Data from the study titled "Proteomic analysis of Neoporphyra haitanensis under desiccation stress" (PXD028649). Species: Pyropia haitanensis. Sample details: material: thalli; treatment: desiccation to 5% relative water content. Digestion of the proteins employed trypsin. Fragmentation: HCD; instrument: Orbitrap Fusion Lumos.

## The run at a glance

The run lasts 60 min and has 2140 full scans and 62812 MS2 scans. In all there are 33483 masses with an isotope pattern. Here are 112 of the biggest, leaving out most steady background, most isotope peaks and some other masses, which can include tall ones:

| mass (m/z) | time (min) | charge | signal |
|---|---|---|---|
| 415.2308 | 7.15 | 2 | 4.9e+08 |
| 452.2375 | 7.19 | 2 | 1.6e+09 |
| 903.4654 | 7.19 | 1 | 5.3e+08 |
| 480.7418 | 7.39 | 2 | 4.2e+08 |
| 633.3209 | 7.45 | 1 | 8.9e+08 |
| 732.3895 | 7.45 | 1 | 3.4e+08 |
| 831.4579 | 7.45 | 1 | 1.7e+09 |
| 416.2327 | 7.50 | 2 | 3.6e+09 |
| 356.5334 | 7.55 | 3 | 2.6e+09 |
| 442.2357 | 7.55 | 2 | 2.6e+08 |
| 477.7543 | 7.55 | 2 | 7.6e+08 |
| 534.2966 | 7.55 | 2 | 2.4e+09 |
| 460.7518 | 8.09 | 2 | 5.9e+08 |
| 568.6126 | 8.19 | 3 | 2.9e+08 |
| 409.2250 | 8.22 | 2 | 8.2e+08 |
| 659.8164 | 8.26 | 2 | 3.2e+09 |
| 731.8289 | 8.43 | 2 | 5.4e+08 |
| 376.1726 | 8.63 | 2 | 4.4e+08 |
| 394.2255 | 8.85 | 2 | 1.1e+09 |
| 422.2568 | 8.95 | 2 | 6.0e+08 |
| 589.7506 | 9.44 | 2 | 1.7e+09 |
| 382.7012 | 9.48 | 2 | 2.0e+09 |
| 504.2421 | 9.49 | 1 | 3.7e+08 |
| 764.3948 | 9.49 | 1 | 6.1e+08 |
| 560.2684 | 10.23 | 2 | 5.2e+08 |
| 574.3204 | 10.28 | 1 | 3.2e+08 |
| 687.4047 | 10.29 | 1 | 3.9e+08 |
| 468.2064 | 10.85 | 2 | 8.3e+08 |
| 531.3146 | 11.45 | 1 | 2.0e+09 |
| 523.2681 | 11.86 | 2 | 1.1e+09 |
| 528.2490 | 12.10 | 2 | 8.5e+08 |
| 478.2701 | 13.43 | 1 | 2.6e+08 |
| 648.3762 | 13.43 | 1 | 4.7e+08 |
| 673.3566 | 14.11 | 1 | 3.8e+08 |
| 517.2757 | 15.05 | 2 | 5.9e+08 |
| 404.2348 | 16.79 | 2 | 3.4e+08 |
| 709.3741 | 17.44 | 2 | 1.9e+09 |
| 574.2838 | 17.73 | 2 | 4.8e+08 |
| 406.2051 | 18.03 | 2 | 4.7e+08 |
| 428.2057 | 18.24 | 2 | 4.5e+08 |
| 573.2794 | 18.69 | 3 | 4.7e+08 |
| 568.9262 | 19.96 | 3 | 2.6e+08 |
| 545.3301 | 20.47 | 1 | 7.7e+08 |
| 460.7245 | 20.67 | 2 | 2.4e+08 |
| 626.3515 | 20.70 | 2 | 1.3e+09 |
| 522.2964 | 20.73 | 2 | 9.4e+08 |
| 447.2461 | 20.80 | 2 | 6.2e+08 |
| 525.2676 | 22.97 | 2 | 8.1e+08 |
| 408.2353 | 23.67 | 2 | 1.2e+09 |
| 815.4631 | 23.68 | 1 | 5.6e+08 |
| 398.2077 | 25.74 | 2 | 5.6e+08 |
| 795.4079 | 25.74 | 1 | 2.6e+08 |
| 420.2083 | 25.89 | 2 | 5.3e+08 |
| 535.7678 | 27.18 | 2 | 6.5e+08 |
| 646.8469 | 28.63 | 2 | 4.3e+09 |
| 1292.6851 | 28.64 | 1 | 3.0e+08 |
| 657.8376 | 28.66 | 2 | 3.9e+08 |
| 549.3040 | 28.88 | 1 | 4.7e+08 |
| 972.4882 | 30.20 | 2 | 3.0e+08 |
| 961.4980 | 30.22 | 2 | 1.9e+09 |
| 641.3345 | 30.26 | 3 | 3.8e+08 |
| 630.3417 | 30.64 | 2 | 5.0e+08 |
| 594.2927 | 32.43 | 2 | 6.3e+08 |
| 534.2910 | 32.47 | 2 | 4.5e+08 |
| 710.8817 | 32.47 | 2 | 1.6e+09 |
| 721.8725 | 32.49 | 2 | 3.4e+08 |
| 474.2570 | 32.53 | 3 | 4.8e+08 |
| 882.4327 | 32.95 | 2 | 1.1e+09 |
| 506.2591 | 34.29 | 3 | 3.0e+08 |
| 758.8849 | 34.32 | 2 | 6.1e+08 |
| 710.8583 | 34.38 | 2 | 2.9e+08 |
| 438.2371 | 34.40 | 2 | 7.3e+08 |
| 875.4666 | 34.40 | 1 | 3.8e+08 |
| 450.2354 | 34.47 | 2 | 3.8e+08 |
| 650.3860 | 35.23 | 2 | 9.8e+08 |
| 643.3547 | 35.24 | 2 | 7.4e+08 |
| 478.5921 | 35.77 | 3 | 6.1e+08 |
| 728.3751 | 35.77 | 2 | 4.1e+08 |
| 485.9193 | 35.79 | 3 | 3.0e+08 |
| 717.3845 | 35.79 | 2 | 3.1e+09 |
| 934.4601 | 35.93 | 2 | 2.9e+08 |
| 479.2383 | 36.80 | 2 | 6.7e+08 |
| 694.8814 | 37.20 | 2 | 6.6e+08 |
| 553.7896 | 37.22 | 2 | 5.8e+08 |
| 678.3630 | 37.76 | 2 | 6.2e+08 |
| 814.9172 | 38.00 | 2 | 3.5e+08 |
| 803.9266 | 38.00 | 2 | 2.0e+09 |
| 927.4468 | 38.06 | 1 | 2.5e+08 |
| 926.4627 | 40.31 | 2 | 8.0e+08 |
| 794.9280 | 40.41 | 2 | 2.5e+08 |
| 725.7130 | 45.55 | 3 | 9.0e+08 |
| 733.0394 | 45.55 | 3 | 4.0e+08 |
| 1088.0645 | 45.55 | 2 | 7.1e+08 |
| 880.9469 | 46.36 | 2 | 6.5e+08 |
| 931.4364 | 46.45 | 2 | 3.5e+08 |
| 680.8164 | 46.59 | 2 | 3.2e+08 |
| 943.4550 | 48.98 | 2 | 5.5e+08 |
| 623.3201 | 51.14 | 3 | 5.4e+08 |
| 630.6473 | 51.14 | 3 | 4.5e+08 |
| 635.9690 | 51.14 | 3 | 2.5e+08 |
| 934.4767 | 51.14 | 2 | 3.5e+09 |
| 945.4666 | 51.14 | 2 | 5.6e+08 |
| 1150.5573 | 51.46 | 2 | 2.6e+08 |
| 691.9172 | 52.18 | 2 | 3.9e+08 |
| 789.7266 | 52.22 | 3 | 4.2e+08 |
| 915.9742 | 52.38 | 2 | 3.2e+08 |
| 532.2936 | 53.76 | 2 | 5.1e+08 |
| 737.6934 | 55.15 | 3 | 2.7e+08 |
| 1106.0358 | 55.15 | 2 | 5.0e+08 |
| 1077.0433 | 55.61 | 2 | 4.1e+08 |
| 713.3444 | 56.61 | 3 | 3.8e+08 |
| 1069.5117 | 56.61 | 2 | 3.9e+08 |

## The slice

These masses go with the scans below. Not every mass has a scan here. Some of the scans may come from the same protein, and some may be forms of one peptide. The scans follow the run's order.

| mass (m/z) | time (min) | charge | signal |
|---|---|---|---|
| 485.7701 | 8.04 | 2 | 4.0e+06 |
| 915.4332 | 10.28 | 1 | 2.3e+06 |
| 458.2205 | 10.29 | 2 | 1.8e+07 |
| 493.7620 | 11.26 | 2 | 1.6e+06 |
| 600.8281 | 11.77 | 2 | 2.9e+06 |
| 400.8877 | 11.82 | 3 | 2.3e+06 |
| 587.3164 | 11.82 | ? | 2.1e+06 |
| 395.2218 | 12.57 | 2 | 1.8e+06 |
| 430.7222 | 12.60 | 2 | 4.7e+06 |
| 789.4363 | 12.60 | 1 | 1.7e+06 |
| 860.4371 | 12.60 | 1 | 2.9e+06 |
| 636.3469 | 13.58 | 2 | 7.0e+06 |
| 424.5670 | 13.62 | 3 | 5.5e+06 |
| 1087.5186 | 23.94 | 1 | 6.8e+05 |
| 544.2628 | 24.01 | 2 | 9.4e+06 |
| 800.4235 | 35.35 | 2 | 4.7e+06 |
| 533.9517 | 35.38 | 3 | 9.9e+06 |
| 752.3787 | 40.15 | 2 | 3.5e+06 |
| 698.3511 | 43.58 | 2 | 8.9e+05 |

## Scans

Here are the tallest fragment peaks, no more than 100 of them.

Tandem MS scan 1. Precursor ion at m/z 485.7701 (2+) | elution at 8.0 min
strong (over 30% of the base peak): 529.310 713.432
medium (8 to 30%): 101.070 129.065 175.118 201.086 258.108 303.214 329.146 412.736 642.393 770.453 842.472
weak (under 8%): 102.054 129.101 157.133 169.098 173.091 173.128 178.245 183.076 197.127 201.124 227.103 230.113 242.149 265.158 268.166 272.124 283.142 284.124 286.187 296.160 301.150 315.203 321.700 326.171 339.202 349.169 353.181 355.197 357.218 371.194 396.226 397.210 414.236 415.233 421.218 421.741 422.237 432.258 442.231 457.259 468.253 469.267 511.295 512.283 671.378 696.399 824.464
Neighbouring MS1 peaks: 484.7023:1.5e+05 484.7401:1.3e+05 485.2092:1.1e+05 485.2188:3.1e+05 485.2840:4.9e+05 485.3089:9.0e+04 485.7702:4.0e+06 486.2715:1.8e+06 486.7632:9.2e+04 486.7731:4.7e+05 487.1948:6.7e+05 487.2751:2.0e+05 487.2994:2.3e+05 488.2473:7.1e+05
Best hit: GAEALPEKR
Posterior probability: 0.99
Peak assignments: 175.12 is y1, 303.21 is y2, 432.26 is y3, 529.31 is y4, 265.16 is y4²⁺, 642.39 is y5, 321.70 is y5²⁺, 713.43 is y6, 357.22 is y6²⁺, 842.47 is y7, 421.74 is y7²⁺, 457.26 is y8²⁺, 129.07 is b2, 258.11 is b3, 329.15 is b4, 442.23 is b5, 286.19 is y2-NH3, 415.23 is y3-NH3, 511.30 is y4-H2O, 512.28 is y4-NH3, 696.40 is y6-NH3, 824.46 is y7-H2O, 412.74 is y7-H2O²⁺, 101.07 is a2, 230.11 is a3, 301.15 is a4, 414.24 is a5, 173.09 is int AE-CO, 183.08 is int AE-H2O, 201.09 is int AE, 227.10 is int PE, 272.12 is int AEA, 355.20 is int PEK, 102.05 is Imm-E

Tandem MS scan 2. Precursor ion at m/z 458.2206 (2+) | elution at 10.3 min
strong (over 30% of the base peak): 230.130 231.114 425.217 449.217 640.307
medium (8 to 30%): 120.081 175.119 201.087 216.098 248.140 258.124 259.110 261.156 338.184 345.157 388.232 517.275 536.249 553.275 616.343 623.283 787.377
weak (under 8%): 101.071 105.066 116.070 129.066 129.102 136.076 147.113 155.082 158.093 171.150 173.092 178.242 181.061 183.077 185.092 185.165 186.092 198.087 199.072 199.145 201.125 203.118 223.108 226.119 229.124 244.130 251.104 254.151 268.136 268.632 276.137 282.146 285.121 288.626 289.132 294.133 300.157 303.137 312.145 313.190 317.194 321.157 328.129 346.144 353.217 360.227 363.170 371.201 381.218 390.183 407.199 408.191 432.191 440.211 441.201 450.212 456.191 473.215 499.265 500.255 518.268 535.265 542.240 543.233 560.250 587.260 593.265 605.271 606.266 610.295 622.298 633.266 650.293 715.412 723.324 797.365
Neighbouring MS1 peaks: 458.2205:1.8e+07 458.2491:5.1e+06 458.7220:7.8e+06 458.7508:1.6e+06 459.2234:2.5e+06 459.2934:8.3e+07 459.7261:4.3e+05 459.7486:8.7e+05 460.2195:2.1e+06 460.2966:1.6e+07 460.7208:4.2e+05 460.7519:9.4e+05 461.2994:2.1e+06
Best hit: QFSQSYR
Posterior probability: 0.99
Peak assignments: 175.12 is y1, 338.18 is y2, 425.22 is y3, 553.28 is y4, 640.31 is y5, 787.38 is y6, 276.14 is b2, 363.17 is b3, 158.09 is y1-NH3, 321.16 is y2-NH3, 408.19 is y3-NH3, 535.27 is y4-H2O, 536.25 is y4-NH3, 268.14 is y4-H2O²⁺, 622.30 is y5-H2O, 623.28 is y5-NH3, 312.15 is y5-NH3²⁺, 258.12 is b2-H2O, 259.11 is b2-NH3, 345.16 is b3-H2O, 346.14 is b3-NH3, 473.22 is b4-H2O, 560.25 is b5-H2O, 101.07 is a1, 248.14 is a2, 449.22 is precursor-H2O²⁺, 198.09 is int SQ-H2O, 216.10 is int SQ, 223.11 is int SY-CO, 251.10 is int SY, 120.08 is Imm-F, 136.08 is Imm-Y

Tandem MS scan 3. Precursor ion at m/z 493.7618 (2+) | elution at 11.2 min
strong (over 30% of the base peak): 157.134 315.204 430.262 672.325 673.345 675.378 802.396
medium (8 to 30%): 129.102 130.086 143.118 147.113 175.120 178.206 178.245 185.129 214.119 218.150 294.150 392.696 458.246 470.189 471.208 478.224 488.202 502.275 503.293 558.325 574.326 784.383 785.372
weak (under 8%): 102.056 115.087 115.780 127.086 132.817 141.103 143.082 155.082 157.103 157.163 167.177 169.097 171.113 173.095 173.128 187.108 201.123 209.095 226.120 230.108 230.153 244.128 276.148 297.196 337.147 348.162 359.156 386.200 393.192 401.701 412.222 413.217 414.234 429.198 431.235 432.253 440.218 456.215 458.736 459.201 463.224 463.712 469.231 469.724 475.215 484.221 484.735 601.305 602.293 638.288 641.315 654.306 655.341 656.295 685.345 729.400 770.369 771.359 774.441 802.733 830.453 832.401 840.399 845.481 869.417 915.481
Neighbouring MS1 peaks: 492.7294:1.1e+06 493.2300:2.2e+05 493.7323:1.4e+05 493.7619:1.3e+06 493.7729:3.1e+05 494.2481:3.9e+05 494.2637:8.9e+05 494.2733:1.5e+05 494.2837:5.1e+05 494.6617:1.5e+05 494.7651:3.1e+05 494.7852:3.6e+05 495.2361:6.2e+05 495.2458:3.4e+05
Best hit: AIEDKDPAK
Posterior probability: 0.99
Peak assignments: 147.11 is y1, 218.15 is y2, 315.20 is y3, 558.33 is y5, 673.35 is y6, 802.40 is y7, 401.70 is y7²⁺, 915.48 is y8, 458.25 is y8²⁺, 185.13 is b2, 429.20 is b4, 672.33 is b6, 129.10 is y1-H2O, 130.09 is y1-NH3, 201.12 is y2-NH3, 412.22 is y4-H2O, 655.34 is y6-H2O, 784.38 is y7-H2O, 785.37 is y7-NH3, 392.70 is y7-H2O²⁺, 393.19 is y7-NH3²⁺, 654.31 is b6-H2O, 157.13 is a2, 141.10 is int PA-CO, 169.10 is int PA, 244.13 is int DK, 359.16 is int DKD, 488.20 is int EDKD, 102.06 is Imm-E

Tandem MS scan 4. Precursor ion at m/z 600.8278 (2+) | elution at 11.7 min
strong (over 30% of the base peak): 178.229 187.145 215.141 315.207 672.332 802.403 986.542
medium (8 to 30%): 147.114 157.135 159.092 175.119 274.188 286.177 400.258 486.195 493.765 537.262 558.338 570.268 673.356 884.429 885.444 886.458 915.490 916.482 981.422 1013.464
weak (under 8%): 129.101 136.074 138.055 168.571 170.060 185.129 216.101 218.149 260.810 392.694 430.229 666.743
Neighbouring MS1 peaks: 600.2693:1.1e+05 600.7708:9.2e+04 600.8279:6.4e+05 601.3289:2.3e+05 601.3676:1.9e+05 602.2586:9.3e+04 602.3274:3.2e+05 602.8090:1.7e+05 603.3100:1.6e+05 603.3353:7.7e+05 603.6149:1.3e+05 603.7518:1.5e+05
Compared with scan 3, this peptide measures about 214.13 Da heavier. The peaks in common include that scan's y1, y2, y3, y5, y6, y7 and y8. Moved by the same mass: that scan's b6 to 886.46 (b8 here).
Best hit: TIAIEDKDPAK
Posterior probability: 0.99
Peak assignments: 147.11 is y1, 218.15 is y2, 315.21 is y3, 430.23 is y4, 558.34 is y5, 673.36 is y6, 802.40 is y7, 915.49 is y8, 986.54 is y9, 493.77 is y9²⁺, 215.14 is b2, 286.18 is b3, 886.46 is b8, 392.69 is y7-H2O²⁺, 187.15 is a2, 157.14 is int IA-CO, 185.13 is int IA

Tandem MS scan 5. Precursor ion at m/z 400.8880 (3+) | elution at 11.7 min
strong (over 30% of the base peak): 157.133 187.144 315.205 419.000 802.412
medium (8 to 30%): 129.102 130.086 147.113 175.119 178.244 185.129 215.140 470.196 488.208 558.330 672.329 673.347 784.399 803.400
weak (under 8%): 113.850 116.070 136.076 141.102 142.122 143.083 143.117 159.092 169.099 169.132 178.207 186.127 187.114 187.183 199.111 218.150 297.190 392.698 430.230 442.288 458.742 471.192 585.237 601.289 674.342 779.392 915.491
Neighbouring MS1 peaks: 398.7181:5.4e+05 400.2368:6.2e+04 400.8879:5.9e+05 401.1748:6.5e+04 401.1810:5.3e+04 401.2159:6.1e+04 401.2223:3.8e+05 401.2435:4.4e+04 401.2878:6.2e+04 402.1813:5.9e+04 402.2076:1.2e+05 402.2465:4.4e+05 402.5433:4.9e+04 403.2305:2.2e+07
Same neutral mass as scan 4, in a different charge state and at about the same time. The peaks in common include scan 4's b2, y1, y2, y3, y4, y5, y6 and y8.
Best hit: TIAIEDKDPAK
Posterior probability: 0.99
Peak assignments: 147.11 is y1, 218.15 is y2, 315.21 is y3, 430.23 is y4, 558.33 is y5, 673.35 is y6, 915.49 is y8, 215.14 is b2, 129.10 is y1-H2O, 130.09 is y1-NH3, 784.40 is y7-H2O, 392.70 is y7-H2O²⁺, 187.14 is a2, 141.10 is int PA-CO, 157.13 is int IA-CO, 169.10 is int PA, 185.13 is int IA

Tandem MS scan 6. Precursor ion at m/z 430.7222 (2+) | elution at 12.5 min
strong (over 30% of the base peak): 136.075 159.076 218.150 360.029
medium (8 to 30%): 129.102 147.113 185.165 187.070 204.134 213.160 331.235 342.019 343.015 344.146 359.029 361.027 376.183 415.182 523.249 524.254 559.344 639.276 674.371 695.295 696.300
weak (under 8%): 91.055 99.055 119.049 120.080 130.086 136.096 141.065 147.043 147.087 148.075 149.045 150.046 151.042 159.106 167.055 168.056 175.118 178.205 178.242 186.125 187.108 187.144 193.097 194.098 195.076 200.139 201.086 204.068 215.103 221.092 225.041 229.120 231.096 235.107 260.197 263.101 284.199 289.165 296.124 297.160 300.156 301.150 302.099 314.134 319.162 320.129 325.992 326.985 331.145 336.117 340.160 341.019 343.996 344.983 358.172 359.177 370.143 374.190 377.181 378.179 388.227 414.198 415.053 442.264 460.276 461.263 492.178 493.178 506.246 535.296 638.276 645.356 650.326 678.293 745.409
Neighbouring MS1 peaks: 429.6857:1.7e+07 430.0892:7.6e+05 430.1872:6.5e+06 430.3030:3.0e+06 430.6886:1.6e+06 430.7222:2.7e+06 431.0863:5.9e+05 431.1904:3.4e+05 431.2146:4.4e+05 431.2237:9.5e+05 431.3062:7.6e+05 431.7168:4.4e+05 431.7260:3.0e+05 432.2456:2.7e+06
Best hit: DAN(+0.98)VEAIK
Posterior probability: 0.99
Peak assignments: 147.11 is y1, 260.20 is y2, 331.24 is y3, 460.28 is y4, 559.34 is y5, 674.37 is y6, 745.41 is y7, 187.07 is b2, 302.10 is b3, 129.10 is y1-H2O, 130.09 is y1-NH3, 442.26 is y4-H2O, 159.08 is a2

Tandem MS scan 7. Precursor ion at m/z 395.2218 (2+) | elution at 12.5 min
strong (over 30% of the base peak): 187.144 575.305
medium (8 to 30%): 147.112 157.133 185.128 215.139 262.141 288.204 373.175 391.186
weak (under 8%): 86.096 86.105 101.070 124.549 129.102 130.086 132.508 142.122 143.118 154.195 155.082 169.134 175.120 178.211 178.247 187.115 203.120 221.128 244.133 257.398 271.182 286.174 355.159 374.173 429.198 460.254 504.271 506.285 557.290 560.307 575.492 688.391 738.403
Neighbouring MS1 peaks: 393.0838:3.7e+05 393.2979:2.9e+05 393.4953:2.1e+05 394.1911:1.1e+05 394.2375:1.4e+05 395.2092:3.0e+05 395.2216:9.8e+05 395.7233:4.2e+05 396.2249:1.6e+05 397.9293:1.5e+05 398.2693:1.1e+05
Relative to scan 4, this peptide measures about 411.21 Da lighter. Shared peaks include scan 4's b2, b3 and y1. Moved by the same mass: scan 4's y6 to 262.14 (y2 here), y7 to 391.19 (y3 here), y8 to 504.27 (y4 here).
Best hit: TIAIEDK
Posterior probability: 0.99
Peak assignments: 147.11 is y1, 262.14 is y2, 391.19 is y3, 504.27 is y4, 575.31 is y5, 688.39 is y6, 215.14 is b2, 286.17 is b3, 129.10 is y1-H2O, 130.09 is y1-NH3, 244.13 is y2-H2O, 373.18 is y3-H2O, 557.29 is y5-H2O, 187.14 is a2, 157.13 is int IA-CO, 185.13 is int IA, 429.20 is int AIED, 86.10 is Imm-L/I

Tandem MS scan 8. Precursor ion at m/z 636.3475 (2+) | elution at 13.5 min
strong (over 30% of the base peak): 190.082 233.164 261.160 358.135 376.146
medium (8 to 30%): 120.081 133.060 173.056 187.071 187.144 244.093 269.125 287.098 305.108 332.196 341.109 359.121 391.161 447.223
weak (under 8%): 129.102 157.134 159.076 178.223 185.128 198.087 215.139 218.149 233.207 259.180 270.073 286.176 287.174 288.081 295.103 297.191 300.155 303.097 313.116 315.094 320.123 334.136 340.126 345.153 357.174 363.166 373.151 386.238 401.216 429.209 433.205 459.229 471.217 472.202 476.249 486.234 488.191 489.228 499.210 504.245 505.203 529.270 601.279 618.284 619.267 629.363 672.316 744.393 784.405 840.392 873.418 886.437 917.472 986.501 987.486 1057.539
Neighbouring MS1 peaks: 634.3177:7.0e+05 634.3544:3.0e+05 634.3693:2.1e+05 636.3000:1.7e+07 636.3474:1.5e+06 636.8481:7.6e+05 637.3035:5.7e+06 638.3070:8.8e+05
Relative to scan 5, this peptide measures about 71.04 Da heavier. Recurring here: that scan's b2. Moved by the same mass: scan 5's y1 to 218.15 (y2 here), y3 to 386.24 (y4 here), y5 to 629.36 (y6 here), y6 to 744.39 (y7 here).
Best hit: TIAIEDKDPAKA
Posterior probability: 0.90
Peak assignments: 218.15 is y2, 386.24 is y4, 629.36 is y6, 744.39 is y7, 873.42 is y8, 986.50 is y9, 1057.54 is y10, 529.27 is y10²⁺, 215.14 is b2, 286.18 is b3, 886.44 is b8, 187.14 is a2

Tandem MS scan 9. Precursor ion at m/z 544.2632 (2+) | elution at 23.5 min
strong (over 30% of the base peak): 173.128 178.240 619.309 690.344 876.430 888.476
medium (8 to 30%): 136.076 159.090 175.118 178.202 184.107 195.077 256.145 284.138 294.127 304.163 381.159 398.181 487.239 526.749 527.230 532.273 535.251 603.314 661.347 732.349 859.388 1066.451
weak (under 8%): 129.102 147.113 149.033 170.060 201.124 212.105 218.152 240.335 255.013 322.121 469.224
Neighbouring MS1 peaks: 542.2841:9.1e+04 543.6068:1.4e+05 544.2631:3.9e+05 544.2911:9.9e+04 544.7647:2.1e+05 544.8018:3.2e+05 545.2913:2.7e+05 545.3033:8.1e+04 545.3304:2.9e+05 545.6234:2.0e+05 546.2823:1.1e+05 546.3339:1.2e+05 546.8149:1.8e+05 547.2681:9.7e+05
Best hit: NPWASVEER
Posterior probability: 0.99
Peak assignments: 175.12 is y1, 304.16 is y2, 532.27 is y4, 619.31 is y5, 690.34 is y6, 876.43 is y7, 487.24 is y8²⁺, 212.11 is b2, 398.18 is b3, 469.22 is b4, 859.39 is y7-NH3, 195.08 is b2-NH3, 381.16 is b3-NH3, 184.11 is a2, 535.25 is precursor-H2O²⁺, 159.09 is Imm-W

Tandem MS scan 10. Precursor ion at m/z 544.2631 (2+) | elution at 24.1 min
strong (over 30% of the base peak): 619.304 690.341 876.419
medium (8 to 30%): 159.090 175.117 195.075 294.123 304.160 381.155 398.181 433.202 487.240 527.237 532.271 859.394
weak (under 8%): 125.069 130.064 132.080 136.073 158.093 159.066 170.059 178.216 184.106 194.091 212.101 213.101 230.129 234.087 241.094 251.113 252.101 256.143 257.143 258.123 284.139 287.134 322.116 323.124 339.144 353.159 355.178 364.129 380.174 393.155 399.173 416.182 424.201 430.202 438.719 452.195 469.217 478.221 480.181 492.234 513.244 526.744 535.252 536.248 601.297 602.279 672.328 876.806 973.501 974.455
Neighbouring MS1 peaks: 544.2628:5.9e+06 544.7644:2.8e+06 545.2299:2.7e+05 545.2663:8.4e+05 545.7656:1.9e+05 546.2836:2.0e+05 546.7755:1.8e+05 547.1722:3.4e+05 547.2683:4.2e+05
Same precursor as scan 9. Shared peaks include that scan's b4, y1, y2, y4, y5, y6, y7 and y8²⁺.
Best hit: NPWASVEER
Posterior probability: 0.99
Peak assignments: 175.12 is y1, 304.16 is y2, 433.20 is y3, 532.27 is y4, 619.30 is y5, 690.34 is y6, 876.42 is y7, 438.72 is y7²⁺, 487.24 is y8²⁺, 212.10 is b2, 398.18 is b3, 469.22 is b4, 158.09 is y1-NH3, 287.13 is y2-NH3, 416.18 is y3-NH3, 258.12 is y4-NH3²⁺, 601.30 is y5-H2O, 602.28 is y5-NH3, 672.33 is y6-H2O, 859.39 is y7-NH3, 430.20 is y7-NH3²⁺, 194.09 is b2-H2O, 195.08 is b2-NH3, 380.17 is b3-H2O, 381.16 is b3-NH3, 452.20 is b4-NH3, 184.11 is a2, 535.25 is precursor-H2O²⁺, 256.14 is int PW-CO, 284.14 is int PW, 355.18 is int PWA, 159.09 is Imm-W

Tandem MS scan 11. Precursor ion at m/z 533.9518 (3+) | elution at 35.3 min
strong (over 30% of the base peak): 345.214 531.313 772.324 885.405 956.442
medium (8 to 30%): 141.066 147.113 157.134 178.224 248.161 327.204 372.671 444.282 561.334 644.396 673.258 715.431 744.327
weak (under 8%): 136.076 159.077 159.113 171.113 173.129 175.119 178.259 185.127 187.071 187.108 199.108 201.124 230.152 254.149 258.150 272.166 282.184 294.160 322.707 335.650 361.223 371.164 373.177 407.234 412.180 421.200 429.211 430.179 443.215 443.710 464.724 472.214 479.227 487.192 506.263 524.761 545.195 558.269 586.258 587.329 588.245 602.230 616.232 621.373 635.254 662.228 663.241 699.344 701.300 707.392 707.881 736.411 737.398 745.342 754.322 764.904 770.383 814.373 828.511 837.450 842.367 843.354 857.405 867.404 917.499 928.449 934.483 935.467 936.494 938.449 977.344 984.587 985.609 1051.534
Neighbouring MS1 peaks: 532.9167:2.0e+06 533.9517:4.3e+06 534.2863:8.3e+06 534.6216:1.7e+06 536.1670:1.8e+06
Best hit: ADYEHGVLAISVPTK
Posterior probability: 0.99
Peak assignments: 147.11 is y1, 248.16 is y2, 345.21 is y3, 444.28 is y4, 531.31 is y5, 644.40 is y6, 322.71 is y6²⁺, 715.43 is y7, 828.51 is y8, 561.33 is y11²⁺, 707.39 is y13²⁺, 764.90 is y14²⁺, 187.07 is b2, 616.23 is b5, 673.26 is b6, 772.32 is b7, 885.41 is b8, 443.22 is b8²⁺, 956.44 is b9, 230.15 is y2-H2O, 327.20 is y3-H2O, 754.32 is b7-H2O, 867.40 is b8-H2O, 938.45 is b9-H2O, 1051.53 is b10-H2O, 159.08 is a2, 744.33 is a7, 928.45 is a9, 157.13 is int LA-CO, 159.11 is int SV-CO, 171.11 is int PT-CO, 173.13 is int IS-CO, 185.13 is int LA, 187.11 is int SV, 199.11 is int PT, 201.12 is int IS, 487.19 is int YEHG, 545.20 is int DYEH, 136.08 is Imm-Y

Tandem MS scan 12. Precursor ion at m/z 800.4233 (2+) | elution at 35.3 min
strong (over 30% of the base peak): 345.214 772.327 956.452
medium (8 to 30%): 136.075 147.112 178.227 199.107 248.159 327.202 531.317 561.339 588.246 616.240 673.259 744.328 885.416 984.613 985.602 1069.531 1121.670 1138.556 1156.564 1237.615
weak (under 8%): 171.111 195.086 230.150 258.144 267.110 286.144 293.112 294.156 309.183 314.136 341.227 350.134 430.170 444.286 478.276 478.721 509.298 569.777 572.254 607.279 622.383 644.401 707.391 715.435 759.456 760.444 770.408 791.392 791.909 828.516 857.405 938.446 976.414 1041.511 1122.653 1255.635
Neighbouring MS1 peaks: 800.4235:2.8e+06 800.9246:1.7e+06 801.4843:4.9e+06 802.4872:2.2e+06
Same neutral mass as scan 11, at another charge and at about the same time. Recurring here: scan 11's y3, y4, y5, y6, y7, y8, y11²⁺ and y13²⁺.
Best hit: ADYEHGVLAISVPTK
Posterior probability: 0.99
Peak assignments: 147.11 is y1, 248.16 is y2, 345.21 is y3, 444.29 is y4, 531.32 is y5, 644.40 is y6, 715.44 is y7, 828.52 is y8, 984.61 is y10, 1121.67 is y11, 561.34 is y11²⁺, 707.39 is y13²⁺, 350.13 is b3, 616.24 is b5, 673.26 is b6, 772.33 is b7, 885.42 is b8, 956.45 is b9, 478.72 is b9²⁺, 1069.53 is b10, 1156.56 is b11, 1255.64 is b12, 230.15 is y2-H2O, 327.20 is y3-H2O, 938.45 is b9-H2O, 1138.56 is b11-H2O, 569.78 is b11-H2O²⁺, 1237.62 is b12-H2O, 588.25 is a5, 744.33 is a7, 791.91 is precursor-NH3²⁺, 171.11 is int PT-CO, 195.09 is int HG, 199.11 is int PT, 267.11 is int EH, 293.11 is int YE, 294.16 is int HGV, 430.17 is int YEH, 136.08 is Imm-Y

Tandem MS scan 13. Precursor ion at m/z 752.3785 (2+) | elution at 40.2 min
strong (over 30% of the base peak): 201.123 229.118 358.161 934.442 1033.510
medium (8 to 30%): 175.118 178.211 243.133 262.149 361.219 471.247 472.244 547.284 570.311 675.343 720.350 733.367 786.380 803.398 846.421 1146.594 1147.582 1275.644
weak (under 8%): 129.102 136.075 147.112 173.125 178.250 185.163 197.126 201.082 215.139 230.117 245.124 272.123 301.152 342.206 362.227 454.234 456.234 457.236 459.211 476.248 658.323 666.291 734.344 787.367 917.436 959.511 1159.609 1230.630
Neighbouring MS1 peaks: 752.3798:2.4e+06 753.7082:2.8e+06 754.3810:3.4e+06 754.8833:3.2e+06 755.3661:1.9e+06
Best hit: DIELVMQQADVSR
Posterior probability: 0.99
Peak assignments: 175.12 is y1, 262.15 is y2, 361.22 is y3, 476.25 is y4, 547.28 is y5, 675.34 is y6, 803.40 is y7, 934.44 is y8, 1033.51 is y9, 1146.59 is y10, 1275.64 is y11, 229.12 is b2, 358.16 is b3, 471.25 is b4, 570.31 is b5, 245.12 is y2-NH3, 459.21 is y4-NH3, 658.32 is y6-NH3, 786.38 is y7-NH3, 201.12 is a2, 215.14 is int IE-CO, 243.13 is int IE

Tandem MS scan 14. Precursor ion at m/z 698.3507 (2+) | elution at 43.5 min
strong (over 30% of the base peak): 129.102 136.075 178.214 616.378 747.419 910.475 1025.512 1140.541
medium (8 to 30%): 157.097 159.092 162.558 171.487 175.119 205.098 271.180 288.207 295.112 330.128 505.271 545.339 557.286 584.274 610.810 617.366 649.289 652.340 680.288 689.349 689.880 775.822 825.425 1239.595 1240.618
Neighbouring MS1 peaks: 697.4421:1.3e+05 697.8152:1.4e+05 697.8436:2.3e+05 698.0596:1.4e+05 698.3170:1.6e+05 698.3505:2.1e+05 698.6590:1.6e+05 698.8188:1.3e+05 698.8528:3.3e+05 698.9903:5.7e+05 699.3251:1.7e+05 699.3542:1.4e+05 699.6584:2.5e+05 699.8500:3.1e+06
Best hit: GVVDDYMAASVIR
Posterior probability: 0.99
Peak assignments: 175.12 is y1, 288.21 is y2, 545.34 is y5, 616.38 is y6, 747.42 is y7, 910.48 is y8, 1025.51 is y9, 1140.54 is y10, 1239.60 is y11, 157.10 is b2, 649.29 is b6, 271.18 is y2-NH3, 129.10 is a2, 689.35 is precursor-H2O²⁺, 295.11 is int YM, 330.13 is int VDD, 136.08 is Imm-Y

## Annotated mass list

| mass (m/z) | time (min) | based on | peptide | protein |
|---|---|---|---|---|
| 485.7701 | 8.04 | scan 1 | GAEALPEKR | HSP22 |
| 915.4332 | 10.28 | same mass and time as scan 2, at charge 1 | QFSQSYR | HSP22 |
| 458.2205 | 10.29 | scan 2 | QFSQSYR | HSP22 |
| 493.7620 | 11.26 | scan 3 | AIEDKDPAK | HSP22 |
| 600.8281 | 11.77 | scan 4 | TIAIEDKDPAK | HSP22 |
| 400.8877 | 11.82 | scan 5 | TIAIEDKDPAK | HSP22 |
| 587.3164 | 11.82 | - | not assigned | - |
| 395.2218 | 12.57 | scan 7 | TIAIEDK | HSP22 |
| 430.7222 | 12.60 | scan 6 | DAN(+0.98)VEAIK | HSP22 |
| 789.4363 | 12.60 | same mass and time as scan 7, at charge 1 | TIAIEDK | HSP22 |
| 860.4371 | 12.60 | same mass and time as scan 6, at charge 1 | DAN(+0.98)VEAIK | HSP22 |
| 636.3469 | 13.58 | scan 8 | TIAIEDKDPAKA | HSP22 |
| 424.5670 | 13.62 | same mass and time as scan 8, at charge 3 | TIAIEDKDPAKA | HSP22 |
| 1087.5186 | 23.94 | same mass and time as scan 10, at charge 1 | NPWASVEER | HSP22 |
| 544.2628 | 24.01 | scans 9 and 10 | NPWASVEER | HSP22 |
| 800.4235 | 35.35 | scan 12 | ADYEHGVLAISVPTK | HSP22 |
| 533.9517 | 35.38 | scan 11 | ADYEHGVLAISVPTK | HSP22 |
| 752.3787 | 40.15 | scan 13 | DIELVMQQADVSR | Uncharacterized protein (A0ACC3BPC8) |
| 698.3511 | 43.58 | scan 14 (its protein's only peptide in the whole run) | GVVDDYMAASVIR | Uncharacterized protein (A0ACC3BUJ2) (rests on one peptide) |

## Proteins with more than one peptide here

- Scans 1, 2, 3, 4, 5, 6, 7, 8, 9, 10, 11 and 12: 9 peptides of Heat shock protein 22 (HSP22, A0A096ZSN4, Pyropia haitanensis). These scans cover residues 110-125 and 129-172 of its 172 residues.